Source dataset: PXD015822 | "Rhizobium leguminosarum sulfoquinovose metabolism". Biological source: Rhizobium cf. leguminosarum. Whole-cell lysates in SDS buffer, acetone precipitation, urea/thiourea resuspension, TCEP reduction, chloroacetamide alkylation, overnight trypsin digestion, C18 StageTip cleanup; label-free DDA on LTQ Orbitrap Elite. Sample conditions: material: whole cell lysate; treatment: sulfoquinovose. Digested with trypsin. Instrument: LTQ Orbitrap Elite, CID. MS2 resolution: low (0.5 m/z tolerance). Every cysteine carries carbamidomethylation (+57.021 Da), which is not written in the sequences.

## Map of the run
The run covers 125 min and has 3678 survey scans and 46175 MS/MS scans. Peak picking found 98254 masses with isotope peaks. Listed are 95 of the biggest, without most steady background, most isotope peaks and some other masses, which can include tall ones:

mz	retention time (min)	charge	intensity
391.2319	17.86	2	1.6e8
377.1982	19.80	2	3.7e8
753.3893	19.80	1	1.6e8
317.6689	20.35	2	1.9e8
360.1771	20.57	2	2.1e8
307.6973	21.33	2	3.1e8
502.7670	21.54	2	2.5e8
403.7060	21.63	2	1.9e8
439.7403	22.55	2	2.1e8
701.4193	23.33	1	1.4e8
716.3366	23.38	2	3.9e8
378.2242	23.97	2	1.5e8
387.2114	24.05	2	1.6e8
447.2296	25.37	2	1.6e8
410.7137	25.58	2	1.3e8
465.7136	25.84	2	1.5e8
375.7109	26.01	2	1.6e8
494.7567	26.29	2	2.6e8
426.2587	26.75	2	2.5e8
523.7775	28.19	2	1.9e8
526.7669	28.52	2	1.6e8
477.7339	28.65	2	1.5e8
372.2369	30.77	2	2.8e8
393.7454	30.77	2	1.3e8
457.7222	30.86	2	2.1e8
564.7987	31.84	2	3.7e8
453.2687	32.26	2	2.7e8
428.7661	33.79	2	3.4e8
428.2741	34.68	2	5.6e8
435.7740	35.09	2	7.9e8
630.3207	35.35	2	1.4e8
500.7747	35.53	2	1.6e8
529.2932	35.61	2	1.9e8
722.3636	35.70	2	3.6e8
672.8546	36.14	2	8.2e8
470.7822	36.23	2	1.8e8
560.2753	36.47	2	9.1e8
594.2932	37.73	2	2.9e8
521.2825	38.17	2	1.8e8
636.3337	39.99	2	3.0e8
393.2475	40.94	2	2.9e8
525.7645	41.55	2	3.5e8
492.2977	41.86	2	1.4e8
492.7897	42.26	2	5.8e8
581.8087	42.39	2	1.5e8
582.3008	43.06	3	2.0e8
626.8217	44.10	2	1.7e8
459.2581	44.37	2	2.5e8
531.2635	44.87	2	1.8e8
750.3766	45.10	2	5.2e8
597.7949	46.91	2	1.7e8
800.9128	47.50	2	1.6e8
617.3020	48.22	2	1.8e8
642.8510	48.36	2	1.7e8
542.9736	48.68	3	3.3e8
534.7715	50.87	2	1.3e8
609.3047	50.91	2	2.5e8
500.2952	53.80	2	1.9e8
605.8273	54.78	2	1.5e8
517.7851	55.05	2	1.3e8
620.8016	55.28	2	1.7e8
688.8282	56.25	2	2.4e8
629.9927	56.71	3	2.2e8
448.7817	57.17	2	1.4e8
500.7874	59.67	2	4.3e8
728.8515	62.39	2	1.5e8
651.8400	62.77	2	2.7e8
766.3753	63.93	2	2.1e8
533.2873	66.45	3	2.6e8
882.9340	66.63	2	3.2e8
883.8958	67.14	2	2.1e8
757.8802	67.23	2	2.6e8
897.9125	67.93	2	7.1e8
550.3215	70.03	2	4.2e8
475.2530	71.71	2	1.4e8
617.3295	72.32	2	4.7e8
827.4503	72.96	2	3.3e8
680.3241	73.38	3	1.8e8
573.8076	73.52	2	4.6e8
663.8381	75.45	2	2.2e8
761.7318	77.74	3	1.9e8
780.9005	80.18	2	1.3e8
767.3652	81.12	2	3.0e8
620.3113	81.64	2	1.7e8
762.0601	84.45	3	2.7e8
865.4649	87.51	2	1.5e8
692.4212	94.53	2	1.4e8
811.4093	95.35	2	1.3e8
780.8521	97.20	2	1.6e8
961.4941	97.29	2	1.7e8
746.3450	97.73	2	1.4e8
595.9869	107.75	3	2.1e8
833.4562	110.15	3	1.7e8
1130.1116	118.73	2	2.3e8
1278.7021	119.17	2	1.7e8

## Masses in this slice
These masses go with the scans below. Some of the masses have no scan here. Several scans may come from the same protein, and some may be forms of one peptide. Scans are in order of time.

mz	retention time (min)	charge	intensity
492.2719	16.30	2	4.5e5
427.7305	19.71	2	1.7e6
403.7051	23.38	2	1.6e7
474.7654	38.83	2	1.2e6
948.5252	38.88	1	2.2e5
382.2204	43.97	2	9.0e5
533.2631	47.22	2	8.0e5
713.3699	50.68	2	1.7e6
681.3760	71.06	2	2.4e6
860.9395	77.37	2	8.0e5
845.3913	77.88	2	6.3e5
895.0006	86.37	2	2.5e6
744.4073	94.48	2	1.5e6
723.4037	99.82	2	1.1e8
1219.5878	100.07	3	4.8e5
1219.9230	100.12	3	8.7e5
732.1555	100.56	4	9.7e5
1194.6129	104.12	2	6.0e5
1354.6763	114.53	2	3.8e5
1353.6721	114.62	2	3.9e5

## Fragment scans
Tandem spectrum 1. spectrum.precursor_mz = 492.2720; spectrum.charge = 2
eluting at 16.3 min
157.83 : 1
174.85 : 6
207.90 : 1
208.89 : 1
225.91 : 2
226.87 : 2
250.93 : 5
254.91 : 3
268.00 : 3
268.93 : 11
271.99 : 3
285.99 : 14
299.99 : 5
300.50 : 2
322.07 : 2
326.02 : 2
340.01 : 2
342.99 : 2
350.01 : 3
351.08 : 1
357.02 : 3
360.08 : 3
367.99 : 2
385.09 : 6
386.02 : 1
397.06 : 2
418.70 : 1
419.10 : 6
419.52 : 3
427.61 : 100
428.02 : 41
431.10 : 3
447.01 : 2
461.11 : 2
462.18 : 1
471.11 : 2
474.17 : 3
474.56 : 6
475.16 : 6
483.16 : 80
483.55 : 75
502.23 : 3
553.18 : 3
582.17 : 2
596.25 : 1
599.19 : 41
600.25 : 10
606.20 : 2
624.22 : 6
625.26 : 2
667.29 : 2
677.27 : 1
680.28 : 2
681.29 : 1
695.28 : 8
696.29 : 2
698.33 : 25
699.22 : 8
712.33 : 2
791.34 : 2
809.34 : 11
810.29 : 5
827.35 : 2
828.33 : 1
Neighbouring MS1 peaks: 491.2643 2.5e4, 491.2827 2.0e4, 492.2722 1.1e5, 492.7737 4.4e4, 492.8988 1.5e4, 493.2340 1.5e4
Potential peptides: {"ERVPAAANR": "99%"}
Protein: a variant or close relative of ATP-binding cassette domain-containing protein (GR204_30830, A0A6P0BEJ2, Rhizobium leguminosarum)
Identified fragments:
268.00	b2-H2O
268.93	b2-NH3
271.99	y2-NH3
285.99	b2
357.02	a3
360.08	y3
367.99	b3-NH3
385.09	b3
386.02	b3 iso1
427.61	y8^2
431.10	y4
483.16	precursor-H2O^2
502.23	y5
553.18	b5
582.17	y6-NH3
599.19	y6
600.25	y6 iso1
624.22	b6
625.26	b6 iso1
695.28	b7
696.29	b7 iso1
698.33	y7
699.22	y7 iso1
809.34	b8
810.29	b8 iso1

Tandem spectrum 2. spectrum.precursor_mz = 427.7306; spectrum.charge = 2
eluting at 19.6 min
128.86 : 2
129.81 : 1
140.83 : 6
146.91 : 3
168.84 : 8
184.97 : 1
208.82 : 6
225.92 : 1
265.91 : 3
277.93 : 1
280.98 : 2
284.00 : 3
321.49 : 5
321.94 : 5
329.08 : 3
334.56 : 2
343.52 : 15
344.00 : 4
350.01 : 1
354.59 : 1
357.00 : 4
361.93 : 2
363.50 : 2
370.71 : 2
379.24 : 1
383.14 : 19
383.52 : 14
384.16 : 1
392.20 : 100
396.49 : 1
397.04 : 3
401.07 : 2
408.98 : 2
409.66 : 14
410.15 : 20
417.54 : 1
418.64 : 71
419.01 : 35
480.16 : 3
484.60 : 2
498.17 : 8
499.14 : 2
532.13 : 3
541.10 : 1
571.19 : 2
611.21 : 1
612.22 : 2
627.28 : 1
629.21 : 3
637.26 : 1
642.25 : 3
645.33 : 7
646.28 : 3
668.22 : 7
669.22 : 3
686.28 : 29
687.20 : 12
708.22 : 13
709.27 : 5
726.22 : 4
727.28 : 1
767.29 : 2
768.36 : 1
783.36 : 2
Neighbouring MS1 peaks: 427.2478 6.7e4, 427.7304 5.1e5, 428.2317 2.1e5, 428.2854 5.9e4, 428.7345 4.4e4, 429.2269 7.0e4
Potential peptides: {"APGMTLHK": "99%"}
Protein: Cytochrome c oxidase subunit 1 (A4U53_25990, A0A179BML1, Rhizobium leguminosarum)
Identified fragments:
146.91	y1
168.84	b2
284.00	y2
329.08	a4
343.52	y6^2
357.00	b4
383.14	y7-H2O^2
392.20	y7^2
397.04	y3
418.64	precursor-H2O^2
480.16	y4-H2O
498.17	y4
499.14	y4 iso1
571.19	b6
629.21	y5
668.22	y6-H2O
686.28	y6
687.20	y6 iso1
708.22	b7
709.27	b7 iso1
783.36	y7

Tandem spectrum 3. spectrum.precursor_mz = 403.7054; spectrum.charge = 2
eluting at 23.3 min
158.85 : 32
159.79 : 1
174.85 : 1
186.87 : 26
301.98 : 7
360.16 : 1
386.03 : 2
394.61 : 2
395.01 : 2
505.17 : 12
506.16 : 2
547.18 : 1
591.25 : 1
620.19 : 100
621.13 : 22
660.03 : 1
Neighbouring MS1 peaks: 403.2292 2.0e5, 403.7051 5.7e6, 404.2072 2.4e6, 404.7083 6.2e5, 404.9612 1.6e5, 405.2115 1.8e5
Potential peptides: {"SVDPNFK": "75%", "anything else": "25%"}
Protein: Methyl-accepting chemotaxis protein (GGE16_004633, A0AAE2MNN3, Rhizobium leguminosarum), if the peptide is right
Identified fragments:
158.85	a2
186.87	b2
301.98	b3
505.17	y4
506.16	y4 iso1
620.19	y5
621.13	y5 iso1

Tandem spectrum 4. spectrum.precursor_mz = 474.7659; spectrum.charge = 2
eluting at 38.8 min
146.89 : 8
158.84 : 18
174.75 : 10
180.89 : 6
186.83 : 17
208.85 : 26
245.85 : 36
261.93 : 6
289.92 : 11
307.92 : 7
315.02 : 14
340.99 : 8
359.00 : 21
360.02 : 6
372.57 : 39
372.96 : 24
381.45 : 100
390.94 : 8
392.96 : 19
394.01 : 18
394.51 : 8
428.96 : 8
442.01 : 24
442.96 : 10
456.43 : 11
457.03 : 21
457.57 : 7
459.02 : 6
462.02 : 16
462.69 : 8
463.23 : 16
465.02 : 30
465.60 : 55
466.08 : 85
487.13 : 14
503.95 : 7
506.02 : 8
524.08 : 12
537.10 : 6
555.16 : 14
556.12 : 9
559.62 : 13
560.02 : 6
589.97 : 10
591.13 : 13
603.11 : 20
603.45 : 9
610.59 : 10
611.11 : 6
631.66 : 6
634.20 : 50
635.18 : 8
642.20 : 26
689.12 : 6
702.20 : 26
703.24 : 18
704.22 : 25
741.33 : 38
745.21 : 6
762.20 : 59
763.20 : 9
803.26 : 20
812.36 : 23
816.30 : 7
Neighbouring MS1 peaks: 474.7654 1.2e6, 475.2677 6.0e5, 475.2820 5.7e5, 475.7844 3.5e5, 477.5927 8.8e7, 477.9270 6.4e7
Potential peptides: {"SVQFQLAR": "99%"}
Protein: Serine--tRNA ligase (DLJ82_2834, A0A2Z4YGF4, Rhizobium leguminosarum)
Identified fragments:
158.84	a2
186.83	b2
245.85	y2
315.02	b3
340.99	y3-H2O
359.00	y3
360.02	y3 iso1
381.45	y6^2
462.02	b4
465.60	precursor-H2O^2
487.13	y4
589.97	b5
634.20	y5
635.18	y5 iso1
745.21	y6-NH3
762.20	y6
763.20	y6 iso1

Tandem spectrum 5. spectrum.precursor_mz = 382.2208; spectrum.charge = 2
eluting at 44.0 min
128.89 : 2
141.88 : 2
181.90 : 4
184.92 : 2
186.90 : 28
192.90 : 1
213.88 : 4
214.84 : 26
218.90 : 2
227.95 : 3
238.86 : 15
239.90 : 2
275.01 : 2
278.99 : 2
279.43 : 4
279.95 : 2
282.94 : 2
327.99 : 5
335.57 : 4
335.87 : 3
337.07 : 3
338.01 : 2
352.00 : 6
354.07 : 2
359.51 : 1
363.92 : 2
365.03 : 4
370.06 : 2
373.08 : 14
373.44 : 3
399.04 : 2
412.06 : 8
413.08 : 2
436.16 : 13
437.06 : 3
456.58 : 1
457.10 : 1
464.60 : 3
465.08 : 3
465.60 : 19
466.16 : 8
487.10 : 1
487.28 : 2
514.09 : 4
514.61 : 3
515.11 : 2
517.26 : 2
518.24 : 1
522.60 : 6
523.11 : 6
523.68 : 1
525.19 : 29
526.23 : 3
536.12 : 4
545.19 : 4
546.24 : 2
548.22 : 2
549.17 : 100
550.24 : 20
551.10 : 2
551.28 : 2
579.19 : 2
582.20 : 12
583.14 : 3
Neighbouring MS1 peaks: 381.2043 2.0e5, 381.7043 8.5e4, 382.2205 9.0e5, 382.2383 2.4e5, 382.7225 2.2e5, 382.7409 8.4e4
Potential peptides: none found

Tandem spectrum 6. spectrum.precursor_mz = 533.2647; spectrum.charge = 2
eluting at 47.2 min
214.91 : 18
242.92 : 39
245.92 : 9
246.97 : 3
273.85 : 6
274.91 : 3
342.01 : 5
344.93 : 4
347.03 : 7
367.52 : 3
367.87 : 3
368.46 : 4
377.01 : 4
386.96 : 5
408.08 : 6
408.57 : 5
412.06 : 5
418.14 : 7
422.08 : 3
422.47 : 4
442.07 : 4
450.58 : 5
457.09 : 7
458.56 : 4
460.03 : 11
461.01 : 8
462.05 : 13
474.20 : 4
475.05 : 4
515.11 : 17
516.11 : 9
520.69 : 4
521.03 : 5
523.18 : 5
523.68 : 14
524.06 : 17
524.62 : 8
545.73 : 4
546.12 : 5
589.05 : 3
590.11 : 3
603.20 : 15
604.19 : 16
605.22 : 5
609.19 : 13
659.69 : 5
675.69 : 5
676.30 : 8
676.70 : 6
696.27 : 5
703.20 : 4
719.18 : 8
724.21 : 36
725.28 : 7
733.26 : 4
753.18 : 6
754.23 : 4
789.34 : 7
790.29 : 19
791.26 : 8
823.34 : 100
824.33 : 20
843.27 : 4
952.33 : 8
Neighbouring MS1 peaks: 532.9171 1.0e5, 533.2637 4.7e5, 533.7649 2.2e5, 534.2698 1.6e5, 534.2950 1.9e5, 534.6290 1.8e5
Potential peptides: {"IEVDFDTAR": "99%"}
Protein: UPF0262 protein Rleg2_0240 (Rleg2_0240, B5ZPM3, Rhizobium leguminosarum)
Identified fragments:
214.91	a2
242.92	b2
245.92	y2
342.01	b3
347.03	y3
457.09	b4
462.05	y4
524.06	precursor-H2O^2
604.19	b5
605.22	b5 iso1
609.19	y5
719.18	b6
724.21	y6
725.28	y6 iso1
823.34	y7
824.33	y7 iso1
952.33	y8

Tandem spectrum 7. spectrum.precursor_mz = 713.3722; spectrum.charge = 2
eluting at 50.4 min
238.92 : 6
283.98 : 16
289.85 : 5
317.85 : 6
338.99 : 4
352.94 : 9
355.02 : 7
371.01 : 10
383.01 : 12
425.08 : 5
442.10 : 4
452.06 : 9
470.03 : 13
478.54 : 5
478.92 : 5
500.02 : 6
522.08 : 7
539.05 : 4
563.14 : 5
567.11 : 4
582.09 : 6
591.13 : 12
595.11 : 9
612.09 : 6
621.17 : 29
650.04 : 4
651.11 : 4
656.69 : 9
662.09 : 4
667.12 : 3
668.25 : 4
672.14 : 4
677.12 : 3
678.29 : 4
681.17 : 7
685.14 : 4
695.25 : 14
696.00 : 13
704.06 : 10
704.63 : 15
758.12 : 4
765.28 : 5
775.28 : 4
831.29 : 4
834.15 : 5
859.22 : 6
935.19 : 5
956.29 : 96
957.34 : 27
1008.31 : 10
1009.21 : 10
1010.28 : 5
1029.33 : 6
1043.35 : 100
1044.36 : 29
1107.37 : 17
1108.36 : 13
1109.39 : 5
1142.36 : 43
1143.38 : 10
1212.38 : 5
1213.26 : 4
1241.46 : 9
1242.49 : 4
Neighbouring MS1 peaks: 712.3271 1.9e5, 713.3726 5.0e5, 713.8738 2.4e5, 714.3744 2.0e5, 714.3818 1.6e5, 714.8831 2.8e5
Potential peptides: {"IAVVSPTYGEYAR": "99%"}
Protein: Aminotransferase (ELI03_12075, A0A4Q8XZH2, Rhizobium leguminosarum)
Identified fragments:
283.98	b3
355.02	a4
383.01	b4
442.10	a5
452.06	b5-H2O
478.54	y8^2
522.08	y9^2
567.11	b6
595.11	y5
621.17	y11^2
656.69	y12^2
668.25	b7
704.06	precursor-H2O^2
758.12	y6
831.29	b8
859.22	y7
956.29	y8
957.34	y8 iso1
1043.35	y9
1044.36	y9 iso1
1142.36	y10
1143.38	y10 iso1
1241.46	y11
1242.49	y11 iso1

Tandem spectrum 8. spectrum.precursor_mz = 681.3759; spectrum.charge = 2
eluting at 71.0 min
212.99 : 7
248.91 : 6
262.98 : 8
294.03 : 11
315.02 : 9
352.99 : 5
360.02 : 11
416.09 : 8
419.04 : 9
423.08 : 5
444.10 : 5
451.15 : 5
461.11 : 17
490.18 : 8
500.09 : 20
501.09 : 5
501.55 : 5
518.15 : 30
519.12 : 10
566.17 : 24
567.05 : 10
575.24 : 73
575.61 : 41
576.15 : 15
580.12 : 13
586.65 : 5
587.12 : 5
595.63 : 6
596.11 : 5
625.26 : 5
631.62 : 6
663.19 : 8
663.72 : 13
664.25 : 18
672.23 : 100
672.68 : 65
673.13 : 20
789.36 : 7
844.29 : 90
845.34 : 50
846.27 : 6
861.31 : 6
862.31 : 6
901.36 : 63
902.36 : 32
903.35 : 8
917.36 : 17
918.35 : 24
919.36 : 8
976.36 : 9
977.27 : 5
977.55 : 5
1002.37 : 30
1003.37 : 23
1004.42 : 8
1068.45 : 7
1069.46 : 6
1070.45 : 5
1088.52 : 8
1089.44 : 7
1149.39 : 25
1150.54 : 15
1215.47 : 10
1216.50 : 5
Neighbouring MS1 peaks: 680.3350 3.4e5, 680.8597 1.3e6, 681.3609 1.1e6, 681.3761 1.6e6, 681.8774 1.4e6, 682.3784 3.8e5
Potential peptides: {"VLFTGPPQEVFK": "99%"}
Protein: ATP-binding cassette domain-containing protein (GR204_30830, A0A6P0BEJ2, Rhizobium leguminosarum)
Identified fragments:
212.99	b2
294.03	y2
360.02	b3
444.10	b4-NH3
451.15	y8^2
461.11	b4
490.18	a5
500.09	b5-H2O
501.55	y9^2
518.15	b5
519.12	b5 iso1
566.17	y10-H2O^2
575.24	y10^2
587.12	a6
631.62	y11^2
672.23	precursor-H2O^2
844.29	y7
845.34	y7 iso1
901.36	y8
902.36	y8 iso1
1002.37	y9
1003.37	y9 iso1
1068.45	b10
1069.46	b10 iso1
1149.39	y10
1150.54	y10 iso1
1215.47	b11
1216.50	b11 iso1

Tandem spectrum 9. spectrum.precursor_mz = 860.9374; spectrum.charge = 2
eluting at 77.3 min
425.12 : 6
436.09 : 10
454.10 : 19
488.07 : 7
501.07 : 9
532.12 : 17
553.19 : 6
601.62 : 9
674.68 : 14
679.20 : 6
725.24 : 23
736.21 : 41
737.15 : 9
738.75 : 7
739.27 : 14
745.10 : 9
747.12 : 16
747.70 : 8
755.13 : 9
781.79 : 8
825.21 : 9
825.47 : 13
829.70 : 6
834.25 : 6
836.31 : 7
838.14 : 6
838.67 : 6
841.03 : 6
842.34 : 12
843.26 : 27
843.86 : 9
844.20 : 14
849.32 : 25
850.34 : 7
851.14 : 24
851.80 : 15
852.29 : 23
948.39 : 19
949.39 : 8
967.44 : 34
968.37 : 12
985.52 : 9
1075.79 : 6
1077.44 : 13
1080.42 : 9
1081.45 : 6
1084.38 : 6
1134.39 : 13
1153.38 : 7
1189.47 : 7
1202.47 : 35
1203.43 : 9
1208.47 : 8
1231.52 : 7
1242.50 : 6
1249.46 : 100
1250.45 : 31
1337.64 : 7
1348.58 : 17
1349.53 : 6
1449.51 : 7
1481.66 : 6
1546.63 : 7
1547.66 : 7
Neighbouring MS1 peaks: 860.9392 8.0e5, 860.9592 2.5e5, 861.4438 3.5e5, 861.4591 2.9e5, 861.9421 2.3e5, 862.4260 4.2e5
Potential peptides: {"GTITVN[Deamidated]GEVLGFAENAK": "99%"}
Protein: ATP-binding cassette domain-containing protein (GR204_30830, A0A6P0BEJ2, Rhizobium leguminosarum)
Identified fragments:
425.12	y8^2
454.10	b5-H2O
532.12	y5
674.68	y13^2
679.20	y6
725.24	y14^2
736.21	y7
737.15	y7 iso1
781.79	y15^2
849.32	y8
850.34	y8 iso1
851.80	precursor-H2O^2
948.39	y9
949.39	y9 iso1
967.44	b10-H2O
985.52	b10
1077.44	y10
1134.39	y11
1189.47	b12
1231.52	y12-H2O
1242.50	b13-H2O
1249.46	y12
1250.45	y12 iso1
1348.58	y13
1349.53	y13 iso1
1449.51	y14
1546.63	a16

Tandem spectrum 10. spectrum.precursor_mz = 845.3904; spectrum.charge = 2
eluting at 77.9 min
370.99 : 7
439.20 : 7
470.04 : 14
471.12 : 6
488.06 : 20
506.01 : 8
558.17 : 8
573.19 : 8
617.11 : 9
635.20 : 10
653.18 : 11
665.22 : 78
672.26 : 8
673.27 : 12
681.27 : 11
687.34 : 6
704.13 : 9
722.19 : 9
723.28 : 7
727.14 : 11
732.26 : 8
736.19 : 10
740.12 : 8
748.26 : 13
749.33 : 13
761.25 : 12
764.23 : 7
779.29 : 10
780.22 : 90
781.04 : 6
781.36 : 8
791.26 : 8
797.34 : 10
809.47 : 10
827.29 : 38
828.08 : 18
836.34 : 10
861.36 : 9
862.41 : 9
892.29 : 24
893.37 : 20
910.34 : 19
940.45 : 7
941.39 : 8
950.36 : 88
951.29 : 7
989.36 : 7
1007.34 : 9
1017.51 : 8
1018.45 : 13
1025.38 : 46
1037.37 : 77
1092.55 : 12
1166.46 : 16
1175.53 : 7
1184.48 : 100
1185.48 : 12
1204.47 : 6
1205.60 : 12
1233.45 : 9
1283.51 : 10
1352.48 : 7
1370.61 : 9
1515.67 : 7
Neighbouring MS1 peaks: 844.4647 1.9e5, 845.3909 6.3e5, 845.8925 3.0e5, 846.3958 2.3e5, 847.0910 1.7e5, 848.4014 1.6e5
Potential peptides: {"SMTSVFSGIDPETYR": "99%"}
Protein: Serine--tRNA ligase (DLJ82_2834, A0A2Z4YGF4, Rhizobium leguminosarum)
Identified fragments:
439.20	y3
488.06	b5-H2O
506.01	b5
635.20	b6-H2O
653.18	b6
665.22	y5
722.19	b7-H2O
736.19	y13^2
740.12	b7
779.29	b8-H2O
780.22	y6
781.04	y6 iso1
797.34	b8
836.34	precursor-H2O^2
892.29	b9-H2O
893.37	y7
910.34	b9
950.36	y8
951.29	y8 iso1
1007.34	b10-H2O
1025.38	b10
1037.37	y9
1166.46	y10-H2O
1184.48	y10
1185.48	y10 iso1
1233.45	b12-H2O
1283.51	y11
1352.48	b13
1370.61	y12
1515.67	b14

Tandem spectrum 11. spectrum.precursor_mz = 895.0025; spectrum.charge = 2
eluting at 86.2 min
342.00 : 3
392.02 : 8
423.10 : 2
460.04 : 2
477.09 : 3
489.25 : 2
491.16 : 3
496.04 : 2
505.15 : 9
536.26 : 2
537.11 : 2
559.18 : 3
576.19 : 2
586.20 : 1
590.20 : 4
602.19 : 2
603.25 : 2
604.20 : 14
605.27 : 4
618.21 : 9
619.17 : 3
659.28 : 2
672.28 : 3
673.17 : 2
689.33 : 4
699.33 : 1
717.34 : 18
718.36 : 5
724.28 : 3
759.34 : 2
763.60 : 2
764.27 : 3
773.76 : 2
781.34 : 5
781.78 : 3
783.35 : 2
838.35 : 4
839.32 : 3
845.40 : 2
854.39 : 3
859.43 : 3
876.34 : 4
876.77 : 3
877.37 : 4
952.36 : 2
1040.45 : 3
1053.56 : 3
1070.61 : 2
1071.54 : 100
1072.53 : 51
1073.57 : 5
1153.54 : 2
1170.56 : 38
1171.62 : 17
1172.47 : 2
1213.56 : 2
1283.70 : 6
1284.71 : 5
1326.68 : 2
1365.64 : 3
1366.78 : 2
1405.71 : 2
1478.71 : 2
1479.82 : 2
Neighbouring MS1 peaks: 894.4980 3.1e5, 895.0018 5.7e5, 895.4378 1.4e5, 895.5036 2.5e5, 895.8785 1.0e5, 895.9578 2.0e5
Potential peptides: unidentified

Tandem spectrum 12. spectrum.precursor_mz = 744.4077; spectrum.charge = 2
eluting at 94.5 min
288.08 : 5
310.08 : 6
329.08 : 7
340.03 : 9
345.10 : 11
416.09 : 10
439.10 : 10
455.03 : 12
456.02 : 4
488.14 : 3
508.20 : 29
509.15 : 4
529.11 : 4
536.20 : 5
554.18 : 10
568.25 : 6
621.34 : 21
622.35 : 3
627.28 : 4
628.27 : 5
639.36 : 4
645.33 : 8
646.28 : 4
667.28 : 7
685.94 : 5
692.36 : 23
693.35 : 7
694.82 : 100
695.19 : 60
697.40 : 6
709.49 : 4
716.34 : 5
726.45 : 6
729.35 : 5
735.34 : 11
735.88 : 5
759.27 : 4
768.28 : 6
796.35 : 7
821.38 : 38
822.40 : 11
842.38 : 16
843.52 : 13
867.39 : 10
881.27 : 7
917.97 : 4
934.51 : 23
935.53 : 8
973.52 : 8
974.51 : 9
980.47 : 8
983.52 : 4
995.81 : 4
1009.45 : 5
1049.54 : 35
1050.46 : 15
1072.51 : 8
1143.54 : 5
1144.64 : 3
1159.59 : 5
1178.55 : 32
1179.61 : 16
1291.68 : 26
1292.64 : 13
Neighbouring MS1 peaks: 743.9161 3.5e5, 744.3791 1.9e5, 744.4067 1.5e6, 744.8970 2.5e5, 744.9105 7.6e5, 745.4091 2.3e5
Potential peptides: {"VPLEDLEALYGIR": "65%", "VPIEDLEALYGIR": "30%"}
Mass alone cannot separate the I and L versions.
Protein: Serine--tRNA ligase (DLJ82_2834, A0A2Z4YGF4, Rhizobium leguminosarum)
Identified fragments for the leading candidate:
288.08	y2
310.08	b3
345.10	y3
439.10	b4
508.20	y4
509.15	y4 iso1
536.20	b5-H2O
554.18	b5
621.34	y5
622.35	y5 iso1
639.36	a6
667.28	b6
692.36	y6
693.35	y6 iso1
694.82	y12^2
735.34	precursor-H2O^2
796.35	b7
821.38	y7
822.40	y7 iso1
867.39	b8
934.51	y8
935.53	y8 iso1
980.47	b9
1049.54	y9
1050.46	y9 iso1
1143.54	b10
1144.64	b10 iso1
1178.55	y10
1179.61	y10 iso1
1291.68	y11
1292.64	y11 iso1

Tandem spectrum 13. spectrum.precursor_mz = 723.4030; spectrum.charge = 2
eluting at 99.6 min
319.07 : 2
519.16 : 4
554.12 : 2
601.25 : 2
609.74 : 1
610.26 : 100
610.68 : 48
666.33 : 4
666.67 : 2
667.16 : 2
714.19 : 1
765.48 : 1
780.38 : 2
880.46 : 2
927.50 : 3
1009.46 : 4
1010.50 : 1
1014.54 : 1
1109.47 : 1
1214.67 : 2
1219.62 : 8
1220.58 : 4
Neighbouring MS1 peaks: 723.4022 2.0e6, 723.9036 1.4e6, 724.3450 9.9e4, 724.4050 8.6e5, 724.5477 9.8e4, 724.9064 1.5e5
Potential peptides: no reliable match

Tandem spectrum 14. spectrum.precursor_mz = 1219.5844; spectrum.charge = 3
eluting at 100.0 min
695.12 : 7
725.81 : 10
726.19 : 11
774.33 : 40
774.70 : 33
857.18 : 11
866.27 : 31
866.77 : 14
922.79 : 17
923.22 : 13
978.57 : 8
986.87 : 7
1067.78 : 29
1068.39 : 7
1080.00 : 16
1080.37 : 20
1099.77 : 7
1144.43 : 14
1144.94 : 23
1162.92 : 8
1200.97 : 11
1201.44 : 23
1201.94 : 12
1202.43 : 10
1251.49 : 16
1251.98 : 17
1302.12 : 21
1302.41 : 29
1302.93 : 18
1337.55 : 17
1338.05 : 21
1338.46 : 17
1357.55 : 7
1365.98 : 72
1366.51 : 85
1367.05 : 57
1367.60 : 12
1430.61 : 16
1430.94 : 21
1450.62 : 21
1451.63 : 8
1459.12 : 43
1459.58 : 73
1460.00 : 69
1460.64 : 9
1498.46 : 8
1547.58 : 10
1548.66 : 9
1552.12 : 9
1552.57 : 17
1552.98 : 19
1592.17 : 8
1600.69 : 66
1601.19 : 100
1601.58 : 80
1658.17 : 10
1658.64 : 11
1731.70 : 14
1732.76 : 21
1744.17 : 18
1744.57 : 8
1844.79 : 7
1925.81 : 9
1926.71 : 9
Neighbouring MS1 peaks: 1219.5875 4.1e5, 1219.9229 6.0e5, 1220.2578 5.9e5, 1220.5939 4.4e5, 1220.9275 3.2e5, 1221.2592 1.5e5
Potential peptides: {"VAGDNPWGEGATTLEWQLPSPPPYHQWEQLPR": "99%"}
Protein: Cytochrome c oxidase subunit 1 (A4U53_25990, A0A179BML1, Rhizobium leguminosarum)
Identified fragments:
726.19	y11^2
774.33	y12^2
866.77	y14^2
923.22	y15^2
986.87	y16^2
1067.78	y27^3
1080.37	y17^2
1144.94	y18^2
1200.97	y19^2 or b23^2
1251.98	y20^2
1302.41	y21^2
1338.05	y22^2
1366.51	y23^2
1430.94	y24^2
1450.62	y11
1451.63	y11 iso1
1459.58	y25^2
1547.58	y12
1548.66	y12 iso1
1552.57	y26^2
1601.19	y27^2
1658.17	y28^2
1731.70	y14
1744.17	y30^2
1844.79	y15
1925.81	b18
1926.71	b18 iso1

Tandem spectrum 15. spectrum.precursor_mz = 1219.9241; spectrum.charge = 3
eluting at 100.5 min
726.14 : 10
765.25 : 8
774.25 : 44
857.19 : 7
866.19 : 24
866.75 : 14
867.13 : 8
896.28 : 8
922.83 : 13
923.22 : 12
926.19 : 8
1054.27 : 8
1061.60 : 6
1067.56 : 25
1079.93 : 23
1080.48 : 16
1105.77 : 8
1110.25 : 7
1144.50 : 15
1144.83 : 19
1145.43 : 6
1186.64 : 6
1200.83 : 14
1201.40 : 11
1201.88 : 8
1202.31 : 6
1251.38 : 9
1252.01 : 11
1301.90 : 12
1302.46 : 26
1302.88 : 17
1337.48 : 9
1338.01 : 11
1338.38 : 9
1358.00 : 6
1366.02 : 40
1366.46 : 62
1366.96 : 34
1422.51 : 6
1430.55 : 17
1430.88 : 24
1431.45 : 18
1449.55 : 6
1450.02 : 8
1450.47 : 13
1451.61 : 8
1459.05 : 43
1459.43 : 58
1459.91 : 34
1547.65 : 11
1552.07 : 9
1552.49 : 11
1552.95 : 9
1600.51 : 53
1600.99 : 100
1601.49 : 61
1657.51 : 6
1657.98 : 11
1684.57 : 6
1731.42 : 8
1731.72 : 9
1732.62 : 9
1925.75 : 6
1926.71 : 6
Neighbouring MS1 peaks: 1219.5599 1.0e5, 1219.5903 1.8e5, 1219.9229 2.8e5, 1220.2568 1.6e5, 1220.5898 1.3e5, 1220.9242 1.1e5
Potential peptides: {"VAGDNPWGEGATTLEWQLPSPPPYHQWEQLPR as its M+1 isotope": "98%"}
Protein: Cytochrome c oxidase subunit 1 (A4U53_25990, A0A179BML1, Rhizobium leguminosarum)
Identified fragments:
726.14	y11^2
774.25	y12^2
866.75	y14^2
923.22	y15^2
926.19	b9
1054.27	b11
1067.56	y27^3
1079.93	y17^2
1105.77	y28^3
1144.83	y18^2
1186.64	y31^3
1201.40	y19^2 or b23^2
1252.01	y20^2
1302.46	y21^2
1338.01	y22^2
1366.46	y23^2
1430.88	y24^2
1450.47	y11 or y25-H2O^2
1459.43	y25^2
1547.65	y12
1552.49	y26^2
1600.99	y27^2
1657.98	y28^2
1731.72	y14
1732.62	y14 iso1
1925.75	b18
1926.71	b18 iso1

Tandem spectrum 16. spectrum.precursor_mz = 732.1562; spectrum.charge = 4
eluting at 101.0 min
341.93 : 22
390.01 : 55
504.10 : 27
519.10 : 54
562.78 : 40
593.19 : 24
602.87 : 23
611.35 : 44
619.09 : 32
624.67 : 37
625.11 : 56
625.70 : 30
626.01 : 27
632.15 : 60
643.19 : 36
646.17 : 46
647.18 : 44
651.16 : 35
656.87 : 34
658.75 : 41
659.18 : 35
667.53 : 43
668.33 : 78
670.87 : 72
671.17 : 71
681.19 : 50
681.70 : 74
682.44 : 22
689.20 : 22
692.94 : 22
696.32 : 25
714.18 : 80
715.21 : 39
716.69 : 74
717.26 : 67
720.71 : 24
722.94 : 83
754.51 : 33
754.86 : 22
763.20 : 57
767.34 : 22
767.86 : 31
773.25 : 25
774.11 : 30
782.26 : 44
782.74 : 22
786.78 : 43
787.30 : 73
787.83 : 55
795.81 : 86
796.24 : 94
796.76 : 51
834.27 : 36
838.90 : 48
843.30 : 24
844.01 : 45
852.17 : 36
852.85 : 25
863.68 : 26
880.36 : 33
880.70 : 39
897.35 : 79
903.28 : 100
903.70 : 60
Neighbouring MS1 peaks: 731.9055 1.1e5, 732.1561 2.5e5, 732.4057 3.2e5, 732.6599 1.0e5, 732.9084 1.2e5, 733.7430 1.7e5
Potential peptides: unidentified

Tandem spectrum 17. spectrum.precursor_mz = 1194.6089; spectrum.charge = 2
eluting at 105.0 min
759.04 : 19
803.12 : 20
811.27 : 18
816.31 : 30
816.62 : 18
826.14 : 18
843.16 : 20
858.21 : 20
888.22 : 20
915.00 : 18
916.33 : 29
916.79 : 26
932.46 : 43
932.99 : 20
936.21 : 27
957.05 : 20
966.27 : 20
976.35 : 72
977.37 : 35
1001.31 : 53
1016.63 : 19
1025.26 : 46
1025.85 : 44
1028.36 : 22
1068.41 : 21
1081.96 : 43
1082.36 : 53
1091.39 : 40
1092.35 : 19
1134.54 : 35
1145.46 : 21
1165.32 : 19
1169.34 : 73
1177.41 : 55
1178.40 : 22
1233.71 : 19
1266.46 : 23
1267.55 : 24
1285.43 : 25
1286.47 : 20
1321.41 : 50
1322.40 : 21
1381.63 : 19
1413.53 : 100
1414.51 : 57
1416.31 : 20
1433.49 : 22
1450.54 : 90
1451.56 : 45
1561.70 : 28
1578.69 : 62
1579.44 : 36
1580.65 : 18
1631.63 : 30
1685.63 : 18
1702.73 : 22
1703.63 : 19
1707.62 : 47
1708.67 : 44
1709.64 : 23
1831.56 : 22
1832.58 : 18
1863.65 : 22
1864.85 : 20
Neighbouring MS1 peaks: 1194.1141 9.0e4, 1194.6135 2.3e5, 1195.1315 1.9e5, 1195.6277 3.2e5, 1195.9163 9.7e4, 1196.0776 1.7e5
Potential peptides: unassigned

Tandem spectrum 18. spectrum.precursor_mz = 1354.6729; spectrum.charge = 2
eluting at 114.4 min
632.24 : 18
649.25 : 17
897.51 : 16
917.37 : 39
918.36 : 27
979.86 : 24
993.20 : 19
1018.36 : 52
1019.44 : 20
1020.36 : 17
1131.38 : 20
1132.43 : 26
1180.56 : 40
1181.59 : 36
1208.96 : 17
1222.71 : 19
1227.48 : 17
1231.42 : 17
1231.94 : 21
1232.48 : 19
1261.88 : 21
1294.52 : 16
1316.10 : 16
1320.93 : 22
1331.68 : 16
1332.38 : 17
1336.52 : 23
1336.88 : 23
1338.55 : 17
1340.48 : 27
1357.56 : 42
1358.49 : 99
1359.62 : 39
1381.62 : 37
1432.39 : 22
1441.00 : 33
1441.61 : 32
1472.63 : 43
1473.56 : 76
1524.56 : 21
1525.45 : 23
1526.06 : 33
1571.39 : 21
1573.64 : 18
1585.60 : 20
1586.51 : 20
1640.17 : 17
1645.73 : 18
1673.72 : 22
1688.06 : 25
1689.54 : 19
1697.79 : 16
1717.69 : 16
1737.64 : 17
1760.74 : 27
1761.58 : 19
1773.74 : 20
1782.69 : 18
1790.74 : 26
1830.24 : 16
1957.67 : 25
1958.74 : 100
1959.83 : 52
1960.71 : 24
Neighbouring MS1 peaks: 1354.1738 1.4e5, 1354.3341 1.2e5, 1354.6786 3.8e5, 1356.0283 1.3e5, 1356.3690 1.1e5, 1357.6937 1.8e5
Potential peptides: {"IMLFDEPTSSLDPELTGEVLNVMR as its M+2 isotope": "85%", "anything else": "15%"}
Protein: ATP-binding cassette domain-containing protein (GR204_30830, A0A6P0BEJ2, Rhizobium leguminosarum)
Identified fragments:
632.24	y5
917.37	y8
918.36	y8 iso1
1018.36	y9
1019.44	y9 iso1
1131.38	y10
1231.94	y22^2
1357.56	y12
1472.63	y13
1585.60	y14
1586.51	y14 iso1

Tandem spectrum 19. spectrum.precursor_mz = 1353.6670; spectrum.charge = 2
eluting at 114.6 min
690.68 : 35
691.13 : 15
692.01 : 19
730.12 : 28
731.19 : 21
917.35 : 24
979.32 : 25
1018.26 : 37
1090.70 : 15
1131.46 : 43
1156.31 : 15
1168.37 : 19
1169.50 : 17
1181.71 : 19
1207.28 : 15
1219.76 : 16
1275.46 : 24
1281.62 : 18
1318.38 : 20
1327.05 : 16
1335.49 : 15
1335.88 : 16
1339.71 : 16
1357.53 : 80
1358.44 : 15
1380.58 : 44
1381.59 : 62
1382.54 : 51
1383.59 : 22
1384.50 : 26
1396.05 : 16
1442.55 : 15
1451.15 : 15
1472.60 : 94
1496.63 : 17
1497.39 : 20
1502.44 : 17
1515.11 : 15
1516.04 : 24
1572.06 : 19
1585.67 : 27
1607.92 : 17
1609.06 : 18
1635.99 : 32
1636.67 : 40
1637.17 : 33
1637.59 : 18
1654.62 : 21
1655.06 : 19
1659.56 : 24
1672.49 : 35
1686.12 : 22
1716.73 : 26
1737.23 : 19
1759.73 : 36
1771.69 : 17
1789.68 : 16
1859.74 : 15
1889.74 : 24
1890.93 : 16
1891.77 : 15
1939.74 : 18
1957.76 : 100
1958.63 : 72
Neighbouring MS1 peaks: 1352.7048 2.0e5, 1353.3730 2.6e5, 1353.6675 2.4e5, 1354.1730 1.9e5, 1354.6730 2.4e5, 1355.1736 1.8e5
Potential peptides: {"IMLFDEPTSSLDPELTGEVLNVMR": "90%"}
Protein: ATP-binding cassette domain-containing protein (GR204_30830, A0A6P0BEJ2, Rhizobium leguminosarum)
Identified fragments:
917.35	y8
979.32	y18^2
1018.26	y9
1131.46	y10
1357.53	y12
1358.44	y12 iso1
1472.60	y13
1585.67	y14
1759.73	y16
1771.69	b16-H2O
1789.68	b16
1957.76	y18
1958.63	y18 iso1

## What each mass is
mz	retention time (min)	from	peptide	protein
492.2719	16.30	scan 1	ERVPAAANR	a variant or close relative of ATP-binding cassette domain-containing protein (A0A6P0BEJ2)
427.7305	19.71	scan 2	APGMTLHK	Cytochrome c oxidase subunit 1 (A0A179BML1)
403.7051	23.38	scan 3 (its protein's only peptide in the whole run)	SVDPNFK (uncertain)	Methyl-accepting chemotaxis protein (A0AAE2MNN3), if the peptide is right (rests on one peptide)
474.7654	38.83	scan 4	SVQFQLAR	Serine--tRNA ligase (A0A2Z4YGF4)
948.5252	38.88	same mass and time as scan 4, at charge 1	SVQFQLAR	Serine--tRNA ligase (A0A2Z4YGF4)
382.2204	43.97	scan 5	unknown	-
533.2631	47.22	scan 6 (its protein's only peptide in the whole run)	IEVDFDTAR	Rleg2_0240 (rests on one peptide)
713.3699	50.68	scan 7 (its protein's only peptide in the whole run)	IAVVSPTYGEYAR	Aminotransferase (A0A4Q8XZH2) (rests on one peptide)
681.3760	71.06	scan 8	VLFTGPPQEVFK	ATP-binding cassette domain-containing protein (A0A6P0BEJ2)
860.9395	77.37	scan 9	GTITVN[Deamidated]GEVLGFAENAK	ATP-binding cassette domain-containing protein (A0A6P0BEJ2)
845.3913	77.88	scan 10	SMTSVFSGIDPETYR	Serine--tRNA ligase (A0A2Z4YGF4)
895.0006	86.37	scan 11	unknown	-
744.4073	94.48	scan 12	VPLEDLEALYGIR (I or L uncertain)	Serine--tRNA ligase (A0A2Z4YGF4)
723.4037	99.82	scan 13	unknown	-
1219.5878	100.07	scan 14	VAGDNPWGEGATTLEWQLPSPPPYHQWEQLPR	Cytochrome c oxidase subunit 1 (A0A179BML1)
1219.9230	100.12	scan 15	VAGDNPWGEGATTLEWQLPSPPPYHQWEQLPR as its M+1 isotope	Cytochrome c oxidase subunit 1 (A0A179BML1)
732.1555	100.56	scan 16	unknown	-
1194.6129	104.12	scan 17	unknown	-
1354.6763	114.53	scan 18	IMLFDEPTSSLDPELTGEVLNVMR as its M+2 isotope	ATP-binding cassette domain-containing protein (A0A6P0BEJ2)
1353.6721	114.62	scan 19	IMLFDEPTSSLDPELTGEVLNVMR	ATP-binding cassette domain-containing protein (A0A6P0BEJ2)

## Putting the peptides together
- Scans 1, 8, 9, 18 and 19: 4 peptides of ATP-binding cassette domain-containing protein (GR204_30830, A0A6P0BEJ2, Rhizobium leguminosarum) or of its close relatives.
- Scans 2, 14 and 15: 2 peptides of Cytochrome c oxidase subunit 1 (A4U53_25990, A0A179BML1, Rhizobium leguminosarum). These scans cover residues 231-238 and 538-569 of its 571 residues.
- Scans 4, 10 and 12: 3 peptides of Serine--tRNA ligase (DLJ82_2834, A0A2Z4YGF4, Rhizobium leguminosarum). These scans cover residues 15-29, 83-95 and 296-303 of its 335 residues.